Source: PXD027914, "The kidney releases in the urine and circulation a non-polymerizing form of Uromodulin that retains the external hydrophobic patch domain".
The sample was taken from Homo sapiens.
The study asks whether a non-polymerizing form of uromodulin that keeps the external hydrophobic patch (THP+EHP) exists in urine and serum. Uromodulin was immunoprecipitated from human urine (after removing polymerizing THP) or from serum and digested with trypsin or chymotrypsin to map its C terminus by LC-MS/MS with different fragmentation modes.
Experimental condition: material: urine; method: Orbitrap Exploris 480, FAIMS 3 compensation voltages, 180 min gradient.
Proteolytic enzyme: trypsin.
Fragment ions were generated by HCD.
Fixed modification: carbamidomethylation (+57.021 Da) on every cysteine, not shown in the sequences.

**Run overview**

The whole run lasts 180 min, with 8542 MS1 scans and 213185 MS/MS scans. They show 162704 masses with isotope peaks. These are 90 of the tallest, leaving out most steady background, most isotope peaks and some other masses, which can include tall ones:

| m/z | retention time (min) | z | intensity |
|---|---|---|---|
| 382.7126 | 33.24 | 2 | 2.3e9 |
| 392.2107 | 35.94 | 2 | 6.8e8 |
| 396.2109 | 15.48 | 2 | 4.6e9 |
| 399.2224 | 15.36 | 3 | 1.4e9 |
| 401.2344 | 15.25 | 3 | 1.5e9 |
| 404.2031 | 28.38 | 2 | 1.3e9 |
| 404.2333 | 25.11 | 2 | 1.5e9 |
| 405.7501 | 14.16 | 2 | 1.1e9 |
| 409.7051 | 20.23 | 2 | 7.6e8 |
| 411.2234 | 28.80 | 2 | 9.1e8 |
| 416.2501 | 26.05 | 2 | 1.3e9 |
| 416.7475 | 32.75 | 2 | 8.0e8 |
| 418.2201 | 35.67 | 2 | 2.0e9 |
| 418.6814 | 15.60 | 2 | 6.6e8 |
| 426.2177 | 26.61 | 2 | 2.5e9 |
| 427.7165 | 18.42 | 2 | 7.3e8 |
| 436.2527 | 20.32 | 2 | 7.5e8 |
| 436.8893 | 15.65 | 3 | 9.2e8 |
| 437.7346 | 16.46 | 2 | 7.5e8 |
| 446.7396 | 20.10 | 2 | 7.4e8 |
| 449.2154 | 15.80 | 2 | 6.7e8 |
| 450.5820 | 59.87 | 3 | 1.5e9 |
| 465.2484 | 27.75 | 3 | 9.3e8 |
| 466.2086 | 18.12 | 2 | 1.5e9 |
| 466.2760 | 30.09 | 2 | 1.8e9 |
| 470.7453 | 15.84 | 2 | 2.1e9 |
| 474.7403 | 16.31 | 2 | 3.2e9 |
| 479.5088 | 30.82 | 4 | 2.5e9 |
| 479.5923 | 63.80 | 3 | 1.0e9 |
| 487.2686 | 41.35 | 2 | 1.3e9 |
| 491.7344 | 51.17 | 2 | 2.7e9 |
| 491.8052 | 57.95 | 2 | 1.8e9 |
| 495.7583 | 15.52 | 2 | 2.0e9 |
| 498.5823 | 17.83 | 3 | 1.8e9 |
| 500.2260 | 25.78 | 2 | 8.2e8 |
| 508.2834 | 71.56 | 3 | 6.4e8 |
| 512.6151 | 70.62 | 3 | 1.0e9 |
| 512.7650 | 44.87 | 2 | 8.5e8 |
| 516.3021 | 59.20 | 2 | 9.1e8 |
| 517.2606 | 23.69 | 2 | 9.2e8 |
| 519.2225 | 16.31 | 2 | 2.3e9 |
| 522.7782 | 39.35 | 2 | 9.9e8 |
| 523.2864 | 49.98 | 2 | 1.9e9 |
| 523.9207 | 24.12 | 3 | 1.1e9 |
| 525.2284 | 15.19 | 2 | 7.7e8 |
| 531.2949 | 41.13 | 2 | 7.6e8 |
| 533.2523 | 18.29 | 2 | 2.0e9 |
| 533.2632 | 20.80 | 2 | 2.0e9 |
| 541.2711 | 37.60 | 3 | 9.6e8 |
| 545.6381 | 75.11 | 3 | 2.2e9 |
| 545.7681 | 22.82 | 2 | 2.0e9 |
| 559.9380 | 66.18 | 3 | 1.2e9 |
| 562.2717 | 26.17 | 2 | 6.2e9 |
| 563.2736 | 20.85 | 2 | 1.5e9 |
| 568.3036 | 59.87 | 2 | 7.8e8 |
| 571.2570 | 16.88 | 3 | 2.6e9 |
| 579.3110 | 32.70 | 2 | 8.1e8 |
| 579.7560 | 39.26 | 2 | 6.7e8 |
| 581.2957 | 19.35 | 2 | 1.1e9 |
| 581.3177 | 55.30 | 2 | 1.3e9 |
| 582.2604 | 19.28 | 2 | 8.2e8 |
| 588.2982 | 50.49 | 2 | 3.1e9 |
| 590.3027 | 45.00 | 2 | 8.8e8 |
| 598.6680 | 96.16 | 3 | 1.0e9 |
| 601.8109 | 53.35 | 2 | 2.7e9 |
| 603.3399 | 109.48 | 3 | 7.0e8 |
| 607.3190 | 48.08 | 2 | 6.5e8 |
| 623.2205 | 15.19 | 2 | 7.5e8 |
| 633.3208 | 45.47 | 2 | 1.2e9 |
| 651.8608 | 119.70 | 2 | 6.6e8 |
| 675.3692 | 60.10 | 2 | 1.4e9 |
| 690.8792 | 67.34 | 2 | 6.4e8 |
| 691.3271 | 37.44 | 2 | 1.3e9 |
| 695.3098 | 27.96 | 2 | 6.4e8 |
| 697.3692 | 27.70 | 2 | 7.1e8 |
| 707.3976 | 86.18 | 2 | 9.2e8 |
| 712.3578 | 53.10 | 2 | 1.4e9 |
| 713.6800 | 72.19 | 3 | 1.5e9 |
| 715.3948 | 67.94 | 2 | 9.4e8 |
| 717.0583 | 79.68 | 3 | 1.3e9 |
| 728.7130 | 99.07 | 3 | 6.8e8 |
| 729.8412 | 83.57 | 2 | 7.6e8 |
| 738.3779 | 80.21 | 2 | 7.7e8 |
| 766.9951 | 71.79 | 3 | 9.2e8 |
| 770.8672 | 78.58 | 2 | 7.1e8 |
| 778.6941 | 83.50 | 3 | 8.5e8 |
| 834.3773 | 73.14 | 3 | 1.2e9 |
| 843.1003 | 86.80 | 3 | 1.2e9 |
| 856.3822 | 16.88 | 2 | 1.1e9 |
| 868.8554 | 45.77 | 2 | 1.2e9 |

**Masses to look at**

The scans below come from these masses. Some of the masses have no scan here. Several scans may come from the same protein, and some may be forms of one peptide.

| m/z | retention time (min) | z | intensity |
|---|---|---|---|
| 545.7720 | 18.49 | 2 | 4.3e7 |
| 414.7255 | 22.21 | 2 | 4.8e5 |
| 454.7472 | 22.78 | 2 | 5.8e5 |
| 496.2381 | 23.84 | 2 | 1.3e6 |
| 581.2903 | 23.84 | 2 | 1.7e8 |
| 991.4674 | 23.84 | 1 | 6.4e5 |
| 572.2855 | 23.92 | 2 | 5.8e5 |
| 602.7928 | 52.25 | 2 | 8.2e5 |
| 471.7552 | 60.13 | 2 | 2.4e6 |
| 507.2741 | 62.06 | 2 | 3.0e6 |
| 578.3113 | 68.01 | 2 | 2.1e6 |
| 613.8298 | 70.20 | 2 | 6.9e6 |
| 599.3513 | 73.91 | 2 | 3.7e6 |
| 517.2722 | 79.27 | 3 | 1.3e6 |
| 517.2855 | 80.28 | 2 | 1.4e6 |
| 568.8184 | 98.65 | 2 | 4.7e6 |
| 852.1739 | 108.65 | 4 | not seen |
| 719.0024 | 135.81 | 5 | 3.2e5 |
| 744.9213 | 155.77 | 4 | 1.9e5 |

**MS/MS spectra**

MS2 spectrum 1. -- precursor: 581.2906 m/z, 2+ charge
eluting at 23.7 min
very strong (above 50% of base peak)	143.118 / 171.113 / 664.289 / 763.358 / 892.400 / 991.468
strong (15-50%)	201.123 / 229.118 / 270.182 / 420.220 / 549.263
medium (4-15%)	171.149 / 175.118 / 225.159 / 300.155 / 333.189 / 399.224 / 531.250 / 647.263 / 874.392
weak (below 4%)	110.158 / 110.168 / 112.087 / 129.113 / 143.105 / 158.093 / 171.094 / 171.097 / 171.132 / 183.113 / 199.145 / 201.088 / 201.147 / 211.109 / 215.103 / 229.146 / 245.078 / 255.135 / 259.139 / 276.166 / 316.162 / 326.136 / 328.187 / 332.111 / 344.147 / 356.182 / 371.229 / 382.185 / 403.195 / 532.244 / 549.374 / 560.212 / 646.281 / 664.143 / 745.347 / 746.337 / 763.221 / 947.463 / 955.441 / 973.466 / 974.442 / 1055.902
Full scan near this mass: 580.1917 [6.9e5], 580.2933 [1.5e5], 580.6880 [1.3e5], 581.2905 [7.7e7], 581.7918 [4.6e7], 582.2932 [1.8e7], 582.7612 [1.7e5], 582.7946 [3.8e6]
Potential peptides: {"AVVEVDESGTR": 0.99}
Assignments:
175.118: y1+
276.166: y2+
333.189: y3+
420.220: y4+
549.263: y5+
664.289: y6+
763.358: y7+
382.185: y7++
892.400: y8+
991.468: y9+
171.113: b2+
270.182: b3+
399.224: b4+
158.093: y1-NH3+
259.139: y2-NH3+
316.162: y3-NH3+
403.195: y4-NH3+
531.250: y5-H2O+
646.281: y6-H2O+
647.263: y6-NH3+
745.347: y7-H2O+
746.337: y7-NH3+
874.392: y8-H2O+
973.466: y9-H2O+
974.442: y9-NH3+
143.118: a2+
371.229: a4+
171.149: VV-CO internal
199.145: VV internal
201.123: VE-CO internal
211.109: VE-H2O internal
215.103: VD internal
229.118: VE internal
245.078: DE internal
326.136: EVD-H2O internal
328.187: VVE internal
332.111: DES internal
344.147: EVD internal
112.087: immonium R-NH3
129.113: immonium R

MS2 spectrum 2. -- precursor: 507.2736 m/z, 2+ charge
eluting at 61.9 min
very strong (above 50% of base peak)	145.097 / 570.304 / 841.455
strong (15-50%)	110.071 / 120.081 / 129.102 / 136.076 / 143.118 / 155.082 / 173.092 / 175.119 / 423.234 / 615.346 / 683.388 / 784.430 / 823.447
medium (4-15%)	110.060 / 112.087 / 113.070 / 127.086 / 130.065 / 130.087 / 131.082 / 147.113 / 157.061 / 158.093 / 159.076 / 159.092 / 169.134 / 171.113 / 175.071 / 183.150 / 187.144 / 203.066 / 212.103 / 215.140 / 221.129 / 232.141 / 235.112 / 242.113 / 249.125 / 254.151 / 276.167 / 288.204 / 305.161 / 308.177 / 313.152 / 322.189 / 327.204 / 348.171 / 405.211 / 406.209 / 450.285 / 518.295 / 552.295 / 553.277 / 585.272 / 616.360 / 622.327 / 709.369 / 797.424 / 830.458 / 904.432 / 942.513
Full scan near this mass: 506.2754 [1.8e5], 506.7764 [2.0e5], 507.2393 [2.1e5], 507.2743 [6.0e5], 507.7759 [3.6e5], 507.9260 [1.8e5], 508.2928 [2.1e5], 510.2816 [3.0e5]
Potential peptides: {"ATGTIFTFR": 0.99}
Assignments:
175.119: y1+
322.189: y2+
423.234: y3+
570.304: y4+
683.388: y5+
784.430: y6+
841.455: y7+
942.513: y8+
173.092: b2+
158.093: y1-NH3+
305.161: y2-NH3+
406.209: y3-NH3+
552.295: y4-H2O+
553.277: y4-NH3+
823.447: y7-H2O+
155.082: b2-H2O+
212.103: b3-H2O+
313.152: b4-H2O+
145.097: a2+
131.082: TG-CO internal
159.076: TG internal
187.144: TI-CO internal
215.140: TI internal
221.129: FT-CO internal
249.125: FT internal
112.087: immonium R-NH3
120.081: immonium F

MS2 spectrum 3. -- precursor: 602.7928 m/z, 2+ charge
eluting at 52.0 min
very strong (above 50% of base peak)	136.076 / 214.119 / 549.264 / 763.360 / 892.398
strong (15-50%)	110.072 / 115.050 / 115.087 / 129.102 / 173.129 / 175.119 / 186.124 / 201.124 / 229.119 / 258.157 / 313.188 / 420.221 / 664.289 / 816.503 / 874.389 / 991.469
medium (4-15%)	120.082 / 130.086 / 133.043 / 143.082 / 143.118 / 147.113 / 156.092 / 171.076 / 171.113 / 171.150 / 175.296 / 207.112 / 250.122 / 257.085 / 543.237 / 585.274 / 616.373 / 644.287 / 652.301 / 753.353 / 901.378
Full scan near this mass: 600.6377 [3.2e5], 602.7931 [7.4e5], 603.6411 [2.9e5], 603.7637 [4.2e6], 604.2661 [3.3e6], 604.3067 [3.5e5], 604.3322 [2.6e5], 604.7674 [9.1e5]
Compared with scan 1, the neutral mass is about 43.00 Da heavier. Shared peaks include scan 1's y1+, y4+, y5+, y6+, y7+, y8+ and y9+. Moved by the same mass: scan 1's b2+ to 214.119, b3+ to 313.188.
Potential peptides: {"[Carbamyl]-AVVEVDESGTR": 0.85}
Assignments:
175.119: y1+
420.221: y4+
549.264: y5+
664.289: y6+
763.360: y7+
892.398: y8+
991.469: y9+
115.050: b1+
214.119: b2+
313.188: b3+
258.157: y2-H2O+
874.389: y8-H2O+
186.124: a2+
201.124: VE-CO internal
229.119: VE internal

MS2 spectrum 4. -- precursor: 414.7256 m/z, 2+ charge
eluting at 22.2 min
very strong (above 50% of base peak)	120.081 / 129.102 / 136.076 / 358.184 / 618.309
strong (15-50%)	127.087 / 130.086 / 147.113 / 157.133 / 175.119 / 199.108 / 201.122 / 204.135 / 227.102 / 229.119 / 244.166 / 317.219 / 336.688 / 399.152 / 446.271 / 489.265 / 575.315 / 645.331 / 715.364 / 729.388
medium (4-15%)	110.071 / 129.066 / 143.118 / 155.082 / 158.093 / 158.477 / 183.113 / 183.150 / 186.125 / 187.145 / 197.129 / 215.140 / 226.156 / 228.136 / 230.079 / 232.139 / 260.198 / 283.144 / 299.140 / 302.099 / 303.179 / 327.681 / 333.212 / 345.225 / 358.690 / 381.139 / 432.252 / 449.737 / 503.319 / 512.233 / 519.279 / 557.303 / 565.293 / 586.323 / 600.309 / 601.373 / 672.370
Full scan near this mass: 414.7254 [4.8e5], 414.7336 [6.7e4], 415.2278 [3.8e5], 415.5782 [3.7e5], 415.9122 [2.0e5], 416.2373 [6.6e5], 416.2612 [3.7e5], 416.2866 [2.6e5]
Potential peptides: {"LPEGDLGK": 0.99}
Assignments:
147.113: y1+
204.135: y2+
317.219: y3+
432.252: y4+
489.265: y5+
618.309: y6+
715.364: y7+
358.184: y7++
512.233: b5+
129.102: y1-H2O+
130.086: y1-NH3+
186.125: y2-H2O+
600.309: y6-H2O+
183.150: a2+
302.099: EGD internal
399.152: PEGD internal

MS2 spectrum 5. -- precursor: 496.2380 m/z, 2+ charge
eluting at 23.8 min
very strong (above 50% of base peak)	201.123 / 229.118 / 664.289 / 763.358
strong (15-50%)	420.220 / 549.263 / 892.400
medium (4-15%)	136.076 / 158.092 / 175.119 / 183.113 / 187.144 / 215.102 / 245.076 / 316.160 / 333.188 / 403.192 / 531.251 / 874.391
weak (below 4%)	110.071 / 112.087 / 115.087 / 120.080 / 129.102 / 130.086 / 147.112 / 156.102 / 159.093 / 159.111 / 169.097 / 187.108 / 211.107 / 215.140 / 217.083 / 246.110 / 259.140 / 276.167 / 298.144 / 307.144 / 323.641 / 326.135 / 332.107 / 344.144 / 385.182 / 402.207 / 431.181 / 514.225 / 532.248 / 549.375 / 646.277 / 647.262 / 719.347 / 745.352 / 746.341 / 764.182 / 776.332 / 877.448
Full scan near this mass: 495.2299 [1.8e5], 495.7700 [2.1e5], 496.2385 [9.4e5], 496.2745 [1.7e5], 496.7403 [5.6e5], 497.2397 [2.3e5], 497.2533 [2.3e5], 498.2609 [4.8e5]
Relative to scan 1, this peptide measures about 170.11 Da lighter. The two peak together, so the shorter may have broken off the longer in the ion source. Recurring here: scan 1's y1+, y2+, y3+, y4+, y5+, y6+, y7+ and y8+. Moved by the same mass: that scan's b4+ to 229.118 (b2+ here).
Potential peptides: {"VEVDESGTR": 0.99}
Assignments:
175.119: y1+
276.167: y2+
333.188: y3+
420.220: y4+
549.263: y5+
664.289: y6+
763.358: y7+
892.400: y8+
229.118: b2+
158.092: y1-NH3+
259.140: y2-NH3+
316.160: y3-NH3+
402.207: y4-H2O+
403.192: y4-NH3+
531.251: y5-H2O+
646.277: y6-H2O+
647.262: y6-NH3+
323.641: y6-H2O++
745.352: y7-H2O+
874.391: y8-H2O+
211.107: b2-H2O+
201.123: a2+
187.108: VD-CO internal
215.102: VD internal
217.083: ES internal
245.076: DE internal
246.110: SGT internal
326.135: EVD-H2O internal
332.107: DES internal
344.144: EVD internal
112.087: immonium R-NH3

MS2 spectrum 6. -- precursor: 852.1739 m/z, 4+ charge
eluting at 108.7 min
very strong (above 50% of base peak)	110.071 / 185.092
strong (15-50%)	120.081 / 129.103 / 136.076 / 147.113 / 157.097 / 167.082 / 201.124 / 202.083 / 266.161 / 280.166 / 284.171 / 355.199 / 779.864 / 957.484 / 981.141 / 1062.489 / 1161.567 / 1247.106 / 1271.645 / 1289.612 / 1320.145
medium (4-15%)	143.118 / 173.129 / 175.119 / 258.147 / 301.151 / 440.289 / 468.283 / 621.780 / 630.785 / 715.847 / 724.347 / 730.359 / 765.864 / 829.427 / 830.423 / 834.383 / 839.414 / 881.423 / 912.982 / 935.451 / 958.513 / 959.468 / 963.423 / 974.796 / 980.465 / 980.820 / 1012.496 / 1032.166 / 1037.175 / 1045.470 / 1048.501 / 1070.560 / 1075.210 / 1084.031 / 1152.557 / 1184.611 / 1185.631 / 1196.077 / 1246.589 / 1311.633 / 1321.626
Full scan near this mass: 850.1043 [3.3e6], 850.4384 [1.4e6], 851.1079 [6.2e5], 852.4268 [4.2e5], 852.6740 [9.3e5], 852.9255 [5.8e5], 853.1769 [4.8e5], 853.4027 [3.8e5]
Potential peptides: {"PSLGISNVFTSHADLSGISNHSNIQVSEMVHK": 0.90}
Assignments:
147.113: y1+
284.171: y2+
730.359: y6+
829.427: y7+
957.484: y8+
1070.560: y9+
1184.611: y10+
1271.645: y11+
185.092: b2+
355.199: b4+
468.283: b5+
129.103: y1-H2O+
266.161: y2-H2O+
167.082: b2-H2O+
280.166: b3-H2O+
157.097: a2+
440.289: a5+
173.129: SL-CO internal
201.124: SL internal
202.083: SN internal
258.147: SLG internal
301.151: SNV internal
110.071: immonium H
120.081: immonium F

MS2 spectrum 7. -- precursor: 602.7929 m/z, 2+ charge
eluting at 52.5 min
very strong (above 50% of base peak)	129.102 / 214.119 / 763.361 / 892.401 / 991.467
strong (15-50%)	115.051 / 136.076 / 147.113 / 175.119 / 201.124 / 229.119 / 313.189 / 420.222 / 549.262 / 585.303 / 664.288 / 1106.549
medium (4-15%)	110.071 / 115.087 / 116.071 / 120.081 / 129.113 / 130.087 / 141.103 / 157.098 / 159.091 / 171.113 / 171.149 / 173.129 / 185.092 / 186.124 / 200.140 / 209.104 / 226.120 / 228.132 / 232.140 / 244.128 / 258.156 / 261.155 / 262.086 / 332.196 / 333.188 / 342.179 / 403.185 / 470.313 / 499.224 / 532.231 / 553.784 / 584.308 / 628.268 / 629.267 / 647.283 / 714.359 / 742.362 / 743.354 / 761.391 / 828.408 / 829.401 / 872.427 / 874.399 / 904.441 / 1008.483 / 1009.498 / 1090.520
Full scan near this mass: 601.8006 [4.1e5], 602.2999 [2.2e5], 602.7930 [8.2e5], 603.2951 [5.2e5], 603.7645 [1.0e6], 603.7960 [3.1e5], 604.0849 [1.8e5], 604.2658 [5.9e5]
Same precursor as scan 3. Recurring here: that scan's b3+, y1+, y4+, y5+, y6+, y7+, y8+ and y9+.
Potential peptides: {"[Carbamyl]-AVVEVDESGTR": 0.85}
Assignments:
175.119: y1+
333.188: y3+
420.222: y4+
549.262: y5+
664.288: y6+
763.361: y7+
892.401: y8+
991.467: y9+
115.051: b1+
214.119: b2+
313.189: b3+
258.156: y2-H2O+
532.231: y5-NH3+
874.399: y8-H2O+
186.124: a2+
201.124: VE-CO internal
229.119: VE internal
129.113: immonium R

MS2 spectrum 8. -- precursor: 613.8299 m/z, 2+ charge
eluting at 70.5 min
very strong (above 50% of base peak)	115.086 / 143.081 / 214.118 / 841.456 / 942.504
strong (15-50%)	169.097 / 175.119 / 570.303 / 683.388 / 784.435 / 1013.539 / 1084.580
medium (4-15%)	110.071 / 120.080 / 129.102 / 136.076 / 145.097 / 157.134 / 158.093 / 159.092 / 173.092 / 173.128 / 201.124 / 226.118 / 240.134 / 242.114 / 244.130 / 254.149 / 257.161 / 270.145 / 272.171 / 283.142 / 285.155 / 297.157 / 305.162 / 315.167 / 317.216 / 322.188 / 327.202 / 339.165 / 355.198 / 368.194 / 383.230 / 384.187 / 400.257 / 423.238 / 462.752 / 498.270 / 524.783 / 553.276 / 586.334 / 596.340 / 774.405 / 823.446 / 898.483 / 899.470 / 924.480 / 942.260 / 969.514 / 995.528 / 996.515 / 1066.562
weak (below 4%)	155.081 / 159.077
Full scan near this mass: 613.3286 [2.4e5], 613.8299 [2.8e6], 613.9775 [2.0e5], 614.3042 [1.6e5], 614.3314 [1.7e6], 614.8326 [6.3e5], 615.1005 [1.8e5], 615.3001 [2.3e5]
Against scan 2, the neutral mass is about 213.11 Da heavier. Shared peaks include that scan's y1+, y2+, y3+, y4+, y5+, y6+, y7+ and y8+.
Potential peptides: {"AAAATGTIFTFR": 0.99}
Assignments:
175.119: y1+
322.188: y2+
423.238: y3+
570.303: y4+
683.388: y5+
784.435: y6+
841.456: y7+
942.504: y8+
1013.539: y9+
1084.580: y10+
143.081: b2+
214.118: b3+
285.155: b4+
158.093: y1-NH3+
305.162: y2-NH3+
553.276: y4-NH3+
823.446: y7-H2O+
462.752: y8-H2O++
995.528: y9-H2O+
996.515: y9-NH3+
498.270: y9-H2O++
1066.562: y10-H2O+
368.194: b5-H2O+
115.086: a2+
257.161: a4+
145.097: AT-CO internal
155.081: AT-H2O internal
159.077: TG internal
173.092: AT internal
226.118: AAT-H2O internal
244.130: AAT internal
315.167: AAAT internal
120.080: immonium F

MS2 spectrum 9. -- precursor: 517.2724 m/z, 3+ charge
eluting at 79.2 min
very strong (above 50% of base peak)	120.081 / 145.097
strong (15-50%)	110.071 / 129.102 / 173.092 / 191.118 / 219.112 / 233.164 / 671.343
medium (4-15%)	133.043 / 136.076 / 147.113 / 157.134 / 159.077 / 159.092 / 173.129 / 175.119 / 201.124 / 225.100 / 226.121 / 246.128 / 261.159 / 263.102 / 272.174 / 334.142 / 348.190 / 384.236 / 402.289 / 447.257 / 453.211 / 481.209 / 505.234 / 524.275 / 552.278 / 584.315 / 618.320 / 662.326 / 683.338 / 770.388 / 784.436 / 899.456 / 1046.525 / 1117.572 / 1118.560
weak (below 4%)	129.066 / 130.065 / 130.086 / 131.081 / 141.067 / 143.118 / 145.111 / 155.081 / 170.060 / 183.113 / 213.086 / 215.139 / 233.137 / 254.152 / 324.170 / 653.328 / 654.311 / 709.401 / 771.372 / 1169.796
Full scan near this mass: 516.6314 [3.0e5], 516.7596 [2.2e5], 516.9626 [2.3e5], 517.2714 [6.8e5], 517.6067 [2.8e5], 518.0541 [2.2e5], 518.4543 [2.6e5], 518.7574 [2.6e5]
Potential peptides: {"TAIFAFN[Deamidated]ISHVSNK": 0.99}
Assignments:
147.113: y1+
261.159: y2+
131.081: y2++
348.190: y3+
447.257: y4+
584.315: y5+
671.343: y6+
784.436: y7+
899.456: y8+
1046.525: y9+
1117.572: y10+
173.092: b2+
552.278: b10++
129.102: y1-H2O+
130.086: y1-NH3+
653.328: y6-H2O+
654.311: y6-NH3+
155.081: b2-H2O+
145.097: a2+
173.129: IS-CO internal
183.113: IS-H2O internal
191.118: FA-CO internal
201.124: IS internal
219.112: FA internal
225.100: SH internal
263.102: FN[Deamidated] internal
324.170: SHV internal
334.142: AFN[Deamidated] internal
453.211: N[Deamidated]ISH internal
481.209: FAFN[Deamidated] internal
110.071: immonium H
120.081: immonium F

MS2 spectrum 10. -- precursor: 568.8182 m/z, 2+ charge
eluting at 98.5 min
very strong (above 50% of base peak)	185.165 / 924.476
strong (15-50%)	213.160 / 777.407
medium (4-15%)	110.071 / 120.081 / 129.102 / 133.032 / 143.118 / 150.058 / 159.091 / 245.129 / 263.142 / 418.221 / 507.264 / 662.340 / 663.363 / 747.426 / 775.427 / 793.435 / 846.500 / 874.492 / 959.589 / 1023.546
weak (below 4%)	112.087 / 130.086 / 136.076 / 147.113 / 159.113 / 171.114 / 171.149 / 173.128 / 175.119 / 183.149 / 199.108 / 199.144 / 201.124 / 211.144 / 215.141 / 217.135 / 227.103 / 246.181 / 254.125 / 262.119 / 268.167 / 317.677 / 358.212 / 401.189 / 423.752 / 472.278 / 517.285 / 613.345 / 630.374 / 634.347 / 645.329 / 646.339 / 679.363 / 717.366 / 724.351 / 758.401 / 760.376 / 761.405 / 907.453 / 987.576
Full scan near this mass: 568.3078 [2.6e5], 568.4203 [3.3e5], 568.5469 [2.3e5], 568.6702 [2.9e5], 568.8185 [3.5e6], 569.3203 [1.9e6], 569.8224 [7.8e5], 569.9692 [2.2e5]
Potential peptides: {"LVFNRPFLM": 0.99}
Assignments:
150.058: y1+
263.142: y2+
507.264: y4+
663.363: y5+
777.407: y6+
924.476: y7+
1023.546: y8+
213.160: b2+
630.374: b5+
874.492: b7+
987.576: b8+
646.339: y5-NH3+
760.376: y6-NH3+
907.453: y7-NH3+
613.345: b5-NH3+
185.165: a2+
846.500: a7+
217.135: PF-CO internal
245.129: PF internal
262.119: FN internal
358.212: PFL internal
418.221: FNR internal
517.285: VFNR internal
112.087: immonium R-NH3
120.081: immonium F

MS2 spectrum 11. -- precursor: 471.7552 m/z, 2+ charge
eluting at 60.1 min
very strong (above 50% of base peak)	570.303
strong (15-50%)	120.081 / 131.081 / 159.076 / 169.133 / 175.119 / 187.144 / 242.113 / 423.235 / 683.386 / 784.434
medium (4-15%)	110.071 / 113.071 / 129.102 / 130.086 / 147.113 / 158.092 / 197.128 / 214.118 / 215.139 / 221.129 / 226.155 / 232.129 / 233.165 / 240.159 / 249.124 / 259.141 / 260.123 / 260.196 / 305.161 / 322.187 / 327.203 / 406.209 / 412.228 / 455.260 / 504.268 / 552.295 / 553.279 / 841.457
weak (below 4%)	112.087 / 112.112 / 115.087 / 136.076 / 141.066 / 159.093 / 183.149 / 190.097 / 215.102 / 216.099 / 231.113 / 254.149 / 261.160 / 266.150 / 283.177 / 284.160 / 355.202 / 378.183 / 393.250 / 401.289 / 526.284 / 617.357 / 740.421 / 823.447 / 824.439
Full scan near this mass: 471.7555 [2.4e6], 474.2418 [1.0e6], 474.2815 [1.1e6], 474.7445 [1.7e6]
Compared with scan 2, this peptide measures about 71.04 Da lighter. Recurring here: scan 2's y1+, y2+, y3+, y4+, y5+, y6+ and y7+.
Potential peptides: {"TGTIFTFR": 0.99}
Assignments:
175.119: y1+
322.187: y2+
423.235: y3+
570.303: y4+
683.386: y5+
784.434: y6+
841.457: y7+
159.076: b2+
260.123: b3+
158.092: y1-NH3+
305.161: y2-NH3+
406.209: y3-NH3+
552.295: y4-H2O+
553.279: y4-NH3+
823.447: y7-H2O+
412.228: y7-H2O++
141.066: b2-H2O+
242.113: b3-H2O+
131.081: a2+
232.129: a3+
187.144: TI-CO internal
197.128: TI-H2O internal
215.139: TI internal
221.129: FT-CO internal
231.113: FT-H2O internal
233.165: IF-CO internal
249.124: FT internal
261.160: IF internal
112.087: immonium R-NH3
120.081: immonium F

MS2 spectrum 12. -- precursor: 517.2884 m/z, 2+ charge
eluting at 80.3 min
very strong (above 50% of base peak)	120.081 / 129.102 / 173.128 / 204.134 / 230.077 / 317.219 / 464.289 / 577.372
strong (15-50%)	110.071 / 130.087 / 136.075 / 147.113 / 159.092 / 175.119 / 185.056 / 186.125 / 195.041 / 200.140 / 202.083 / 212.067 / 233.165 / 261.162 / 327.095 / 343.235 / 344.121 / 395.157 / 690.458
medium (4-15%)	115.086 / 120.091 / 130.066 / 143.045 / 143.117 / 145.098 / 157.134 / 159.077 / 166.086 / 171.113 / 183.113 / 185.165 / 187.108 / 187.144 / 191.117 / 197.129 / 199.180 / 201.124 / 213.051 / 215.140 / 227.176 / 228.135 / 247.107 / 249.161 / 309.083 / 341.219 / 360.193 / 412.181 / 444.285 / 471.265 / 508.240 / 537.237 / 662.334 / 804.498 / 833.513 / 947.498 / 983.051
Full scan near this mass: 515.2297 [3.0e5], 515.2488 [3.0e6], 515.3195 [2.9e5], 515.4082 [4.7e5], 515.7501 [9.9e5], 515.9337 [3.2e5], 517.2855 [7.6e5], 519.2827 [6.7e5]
Potential peptides: {"DNNILFLGK": 0.99}
Assignments:
147.113: y1+
204.134: y2+
317.219: y3+
464.289: y4+
577.372: y5+
690.458: y6+
804.498: y7+
230.077: b2+
344.121: b3+
129.102: y1-H2O+
130.087: y1-NH3+
186.125: y2-H2O+
187.108: y2-NH3+
212.067: b2-H2O+
213.051: b2-NH3+
327.095: b3-NH3+
202.083: a2+
143.117: LG-CO internal
171.113: LG internal
199.180: IL-CO internal
200.140: NI-CO internal
227.176: IL internal
228.135: NI internal
233.165: LF-CO internal
261.162: LF internal
341.219: NIL internal
120.081: immonium F

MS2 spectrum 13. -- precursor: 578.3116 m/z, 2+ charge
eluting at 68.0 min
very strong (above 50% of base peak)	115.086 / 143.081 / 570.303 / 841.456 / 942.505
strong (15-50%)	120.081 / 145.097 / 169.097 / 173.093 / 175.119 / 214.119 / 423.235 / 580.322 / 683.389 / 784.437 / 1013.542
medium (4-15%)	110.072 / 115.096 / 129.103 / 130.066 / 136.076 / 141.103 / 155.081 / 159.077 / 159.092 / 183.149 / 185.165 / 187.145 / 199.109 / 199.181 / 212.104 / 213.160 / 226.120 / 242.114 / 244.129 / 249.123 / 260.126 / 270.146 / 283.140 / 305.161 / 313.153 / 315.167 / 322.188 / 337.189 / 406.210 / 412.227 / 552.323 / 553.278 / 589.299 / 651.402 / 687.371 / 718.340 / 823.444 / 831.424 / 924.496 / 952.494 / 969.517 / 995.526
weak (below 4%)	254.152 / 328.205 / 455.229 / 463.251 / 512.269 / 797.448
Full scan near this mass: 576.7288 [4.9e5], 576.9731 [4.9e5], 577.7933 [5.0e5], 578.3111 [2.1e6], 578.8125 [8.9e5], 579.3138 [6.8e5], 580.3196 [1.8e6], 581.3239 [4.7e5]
Compared with scan 8, this peptide measures about 71.04 Da lighter. Shared peaks include that scan's y2+, y3+, y4+, y5+, y6+, y7+, y8+ and y9+.
Potential peptides: {"AAATGTIFTFR": 0.99}
Assignments:
175.119: y1+
322.188: y2+
423.235: y3+
570.303: y4+
683.389: y5+
784.437: y6+
841.456: y7+
942.505: y8+
1013.542: y9+
143.081: b2+
214.119: b3+
315.167: b4+
305.161: y2-NH3+
406.210: y3-NH3+
553.278: y4-NH3+
823.444: y7-H2O+
412.227: y7-H2O++
924.496: y8-H2O+
995.526: y9-H2O+
455.229: b6-H2O+
115.086: a2+
145.097: AT-CO internal
155.081: AT-H2O internal
159.077: TG internal
173.093: AT internal
226.120: AAT-H2O internal
242.114: TGT-H2O internal
244.129: AAT internal
249.123: FT internal
260.126: TGT internal
120.081: immonium F

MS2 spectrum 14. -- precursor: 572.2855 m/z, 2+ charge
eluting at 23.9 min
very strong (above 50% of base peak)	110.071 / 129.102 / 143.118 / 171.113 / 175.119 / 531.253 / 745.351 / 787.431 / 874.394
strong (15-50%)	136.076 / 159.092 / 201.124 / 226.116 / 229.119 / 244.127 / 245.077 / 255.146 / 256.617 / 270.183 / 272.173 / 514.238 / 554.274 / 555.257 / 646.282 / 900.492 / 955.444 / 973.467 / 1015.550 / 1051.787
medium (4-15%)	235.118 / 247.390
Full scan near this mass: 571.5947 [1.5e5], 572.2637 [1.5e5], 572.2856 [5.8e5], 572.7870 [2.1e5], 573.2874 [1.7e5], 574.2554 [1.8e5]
Potential peptides: {"AVVEVDESGT[Dehydrated]R": 0.35, "AVVEVDES[Dehydrated]GTR": 0.30, "AVVEVDE[Dehydrated]SGTR": 0.20}
The peaks do not settle the modification site.
Assignments for the first candidate:
175.119: y1+
531.253: y5+
646.282: y6+
745.351: y7+
874.394: y8+
973.467: y9+
171.113: b2+
270.183: b3+
955.444: y9-H2O+
143.118: a2+
201.124: VE-CO internal
229.119: VE internal
245.077: DE internal

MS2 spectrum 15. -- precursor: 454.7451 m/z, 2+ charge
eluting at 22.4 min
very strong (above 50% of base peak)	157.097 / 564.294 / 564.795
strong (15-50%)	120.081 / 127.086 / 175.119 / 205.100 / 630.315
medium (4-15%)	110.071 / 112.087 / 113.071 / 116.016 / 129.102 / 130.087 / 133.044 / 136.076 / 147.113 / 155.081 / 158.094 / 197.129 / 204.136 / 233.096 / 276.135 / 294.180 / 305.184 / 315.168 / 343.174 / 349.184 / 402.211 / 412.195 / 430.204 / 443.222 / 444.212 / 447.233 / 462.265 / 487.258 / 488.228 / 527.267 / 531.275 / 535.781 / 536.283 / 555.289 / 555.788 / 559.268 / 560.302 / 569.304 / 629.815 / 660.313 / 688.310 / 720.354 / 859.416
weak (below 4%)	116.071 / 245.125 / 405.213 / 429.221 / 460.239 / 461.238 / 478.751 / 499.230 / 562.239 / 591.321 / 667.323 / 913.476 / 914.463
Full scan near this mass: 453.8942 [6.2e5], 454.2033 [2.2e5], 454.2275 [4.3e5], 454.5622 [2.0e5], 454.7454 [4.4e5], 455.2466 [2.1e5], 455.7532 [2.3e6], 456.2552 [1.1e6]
Potential peptides: no peptide assigned

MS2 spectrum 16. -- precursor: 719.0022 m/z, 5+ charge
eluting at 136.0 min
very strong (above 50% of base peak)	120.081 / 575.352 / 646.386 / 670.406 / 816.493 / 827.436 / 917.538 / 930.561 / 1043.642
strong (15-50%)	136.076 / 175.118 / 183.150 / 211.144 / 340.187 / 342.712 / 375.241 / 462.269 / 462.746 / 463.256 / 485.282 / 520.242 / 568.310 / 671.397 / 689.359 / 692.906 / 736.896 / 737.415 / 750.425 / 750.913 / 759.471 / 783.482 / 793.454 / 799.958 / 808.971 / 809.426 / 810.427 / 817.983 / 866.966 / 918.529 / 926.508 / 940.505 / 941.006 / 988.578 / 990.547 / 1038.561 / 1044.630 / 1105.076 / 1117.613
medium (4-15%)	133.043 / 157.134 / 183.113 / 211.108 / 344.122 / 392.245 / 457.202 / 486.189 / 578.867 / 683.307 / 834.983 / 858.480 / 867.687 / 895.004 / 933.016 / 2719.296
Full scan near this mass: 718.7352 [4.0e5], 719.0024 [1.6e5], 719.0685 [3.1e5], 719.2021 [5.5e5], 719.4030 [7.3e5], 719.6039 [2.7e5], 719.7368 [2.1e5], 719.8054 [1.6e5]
Potential peptides: {"LNSQRLVFNRPFLM[Oxidation]FIVDNNILFLGKVNRP": 0.90}
Assignments:
485.282: y4+
670.406: y6+
783.482: y7+
392.245: y7++
930.561: y8+
1043.642: y9+
578.867: y10++
692.906: y12++
462.269: y12+++
750.425: y13++
799.958: y14++
736.896: b12++
793.454: b13++
866.966: b14++
940.505: b15++
211.108: b2-NH3+
344.122: DNN internal
457.202: DNNI internal
120.081: immonium F
941.006: b15++ M+1

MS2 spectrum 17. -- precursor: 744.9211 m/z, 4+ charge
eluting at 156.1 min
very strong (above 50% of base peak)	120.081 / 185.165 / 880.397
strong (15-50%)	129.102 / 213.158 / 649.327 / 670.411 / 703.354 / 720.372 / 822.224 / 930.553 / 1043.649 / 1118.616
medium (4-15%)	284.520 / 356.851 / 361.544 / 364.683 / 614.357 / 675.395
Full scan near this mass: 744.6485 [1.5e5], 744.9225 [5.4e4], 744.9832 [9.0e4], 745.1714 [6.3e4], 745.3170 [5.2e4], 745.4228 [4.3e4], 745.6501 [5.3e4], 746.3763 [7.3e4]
Against scan 16, the neutral mass is about 614.32 Da lighter. The peaks in common include that scan's y6+, y8+ and y9+.
Potential peptides: {"LVFNRPFLMFIVDNNILFLGKVNRP": 0.60}
Assignments:
670.411: y6+
930.553: y8+
1043.649: y9+
213.158: b2+
1118.616: b9+
185.165: a2+
120.081: immonium F

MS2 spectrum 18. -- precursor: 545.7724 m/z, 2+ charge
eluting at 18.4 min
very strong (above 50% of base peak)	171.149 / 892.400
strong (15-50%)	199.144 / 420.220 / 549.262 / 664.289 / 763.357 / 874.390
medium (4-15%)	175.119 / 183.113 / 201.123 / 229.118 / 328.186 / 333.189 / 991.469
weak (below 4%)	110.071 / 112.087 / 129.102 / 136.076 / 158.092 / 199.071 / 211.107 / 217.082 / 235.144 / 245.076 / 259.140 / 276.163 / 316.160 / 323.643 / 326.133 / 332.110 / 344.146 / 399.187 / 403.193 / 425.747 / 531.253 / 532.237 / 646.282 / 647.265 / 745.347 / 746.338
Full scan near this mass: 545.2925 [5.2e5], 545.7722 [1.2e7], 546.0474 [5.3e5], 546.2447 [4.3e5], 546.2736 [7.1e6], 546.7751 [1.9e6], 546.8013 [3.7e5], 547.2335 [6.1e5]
Compared with scan 1, this peptide measures about 71.04 Da lighter. The peaks in common include scan 1's y1+, y3+, y4+, y5+, y6+, y7+, y8+ and y9+. Moved by the same mass: scan 1's b3+ to 199.144 (b2+ here), b4+ to 328.186 (b3+ here).
Potential peptides: {"VVEVDESGTR": 0.99}
Assignments:
175.119: y1+
333.189: y3+
420.220: y4+
549.262: y5+
664.289: y6+
763.357: y7+
892.400: y8+
991.469: y9+
199.144: b2+
328.186: b3+
158.092: y1-NH3+
259.140: y2-NH3+
316.160: y3-NH3+
403.193: y4-NH3+
531.253: y5-H2O+
532.237: y5-NH3+
646.282: y6-H2O+
647.265: y6-NH3+
323.643: y6-H2O++
745.347: y7-H2O+
746.338: y7-NH3+
874.390: y8-H2O+
171.149: a2+
199.071: ES-H2O internal
201.123: VE-CO internal
211.107: VE-H2O internal
217.082: ES internal
229.118: VE internal
245.076: DE internal
326.133: EVD-H2O internal
332.110: DES internal
344.146: EVD internal
112.087: immonium R-NH3

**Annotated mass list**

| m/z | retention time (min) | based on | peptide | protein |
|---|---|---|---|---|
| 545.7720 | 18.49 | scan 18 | VVEVDESGTR | SERPINA5 |
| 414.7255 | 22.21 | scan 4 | LPEGDLGK | EIF5A (or a close relative) |
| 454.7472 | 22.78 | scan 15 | no label | - |
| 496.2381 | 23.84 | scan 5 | VEVDESGTR | SERPINA5 |
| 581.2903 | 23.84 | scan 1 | AVVEVDESGTR | SERPINA5 |
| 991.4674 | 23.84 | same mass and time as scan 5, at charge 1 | VEVDESGTR | SERPINA5 |
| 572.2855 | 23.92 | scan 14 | AVVEVDESGT[Dehydrated]R (site uncertain) | SERPINA5 |
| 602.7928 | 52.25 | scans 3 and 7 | [Carbamyl]-AVVEVDESGTR | SERPINA5 |
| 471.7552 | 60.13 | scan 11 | TGTIFTFR | SERPINA5 |
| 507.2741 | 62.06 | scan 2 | ATGTIFTFR | SERPINA5 |
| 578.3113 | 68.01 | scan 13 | AAATGTIFTFR | SERPINA5 |
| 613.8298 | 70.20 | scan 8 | AAAATGTIFTFR | SERPINA5 |
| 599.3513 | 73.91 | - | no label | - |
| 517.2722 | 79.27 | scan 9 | TAIFAFN[Deamidated]ISHVSNK | FBN1 |
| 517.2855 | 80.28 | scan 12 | DNNILFLGK | SERPINA5 |
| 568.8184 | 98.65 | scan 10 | LVFNRPFLM | SERPINA5 |
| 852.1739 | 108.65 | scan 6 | PSLGISNVFTSHADLSGISNHSNIQVSEMVHK | SERPINA5 |
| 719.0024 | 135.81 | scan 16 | LNSQRLVFNRPFLM[Oxidation]FIVDNNILFLGKVNRP | SERPINA5 |
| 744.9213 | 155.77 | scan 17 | LVFNRPFLMFIVDNNILFLGKVNRP (uncertain) | SERPINA5, if the peptide is right |

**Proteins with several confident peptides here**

- Scans 1, 2, 3, 5, 6, 7, 8, 10, 11, 12, 13, 14, 16 and 18: 11 peptides of Plasma serine protease inhibitor (SERPINA5, P05154). These scans cover residues 319-373 and 377-406 of its 406 residues. Scan 17 may belong here too.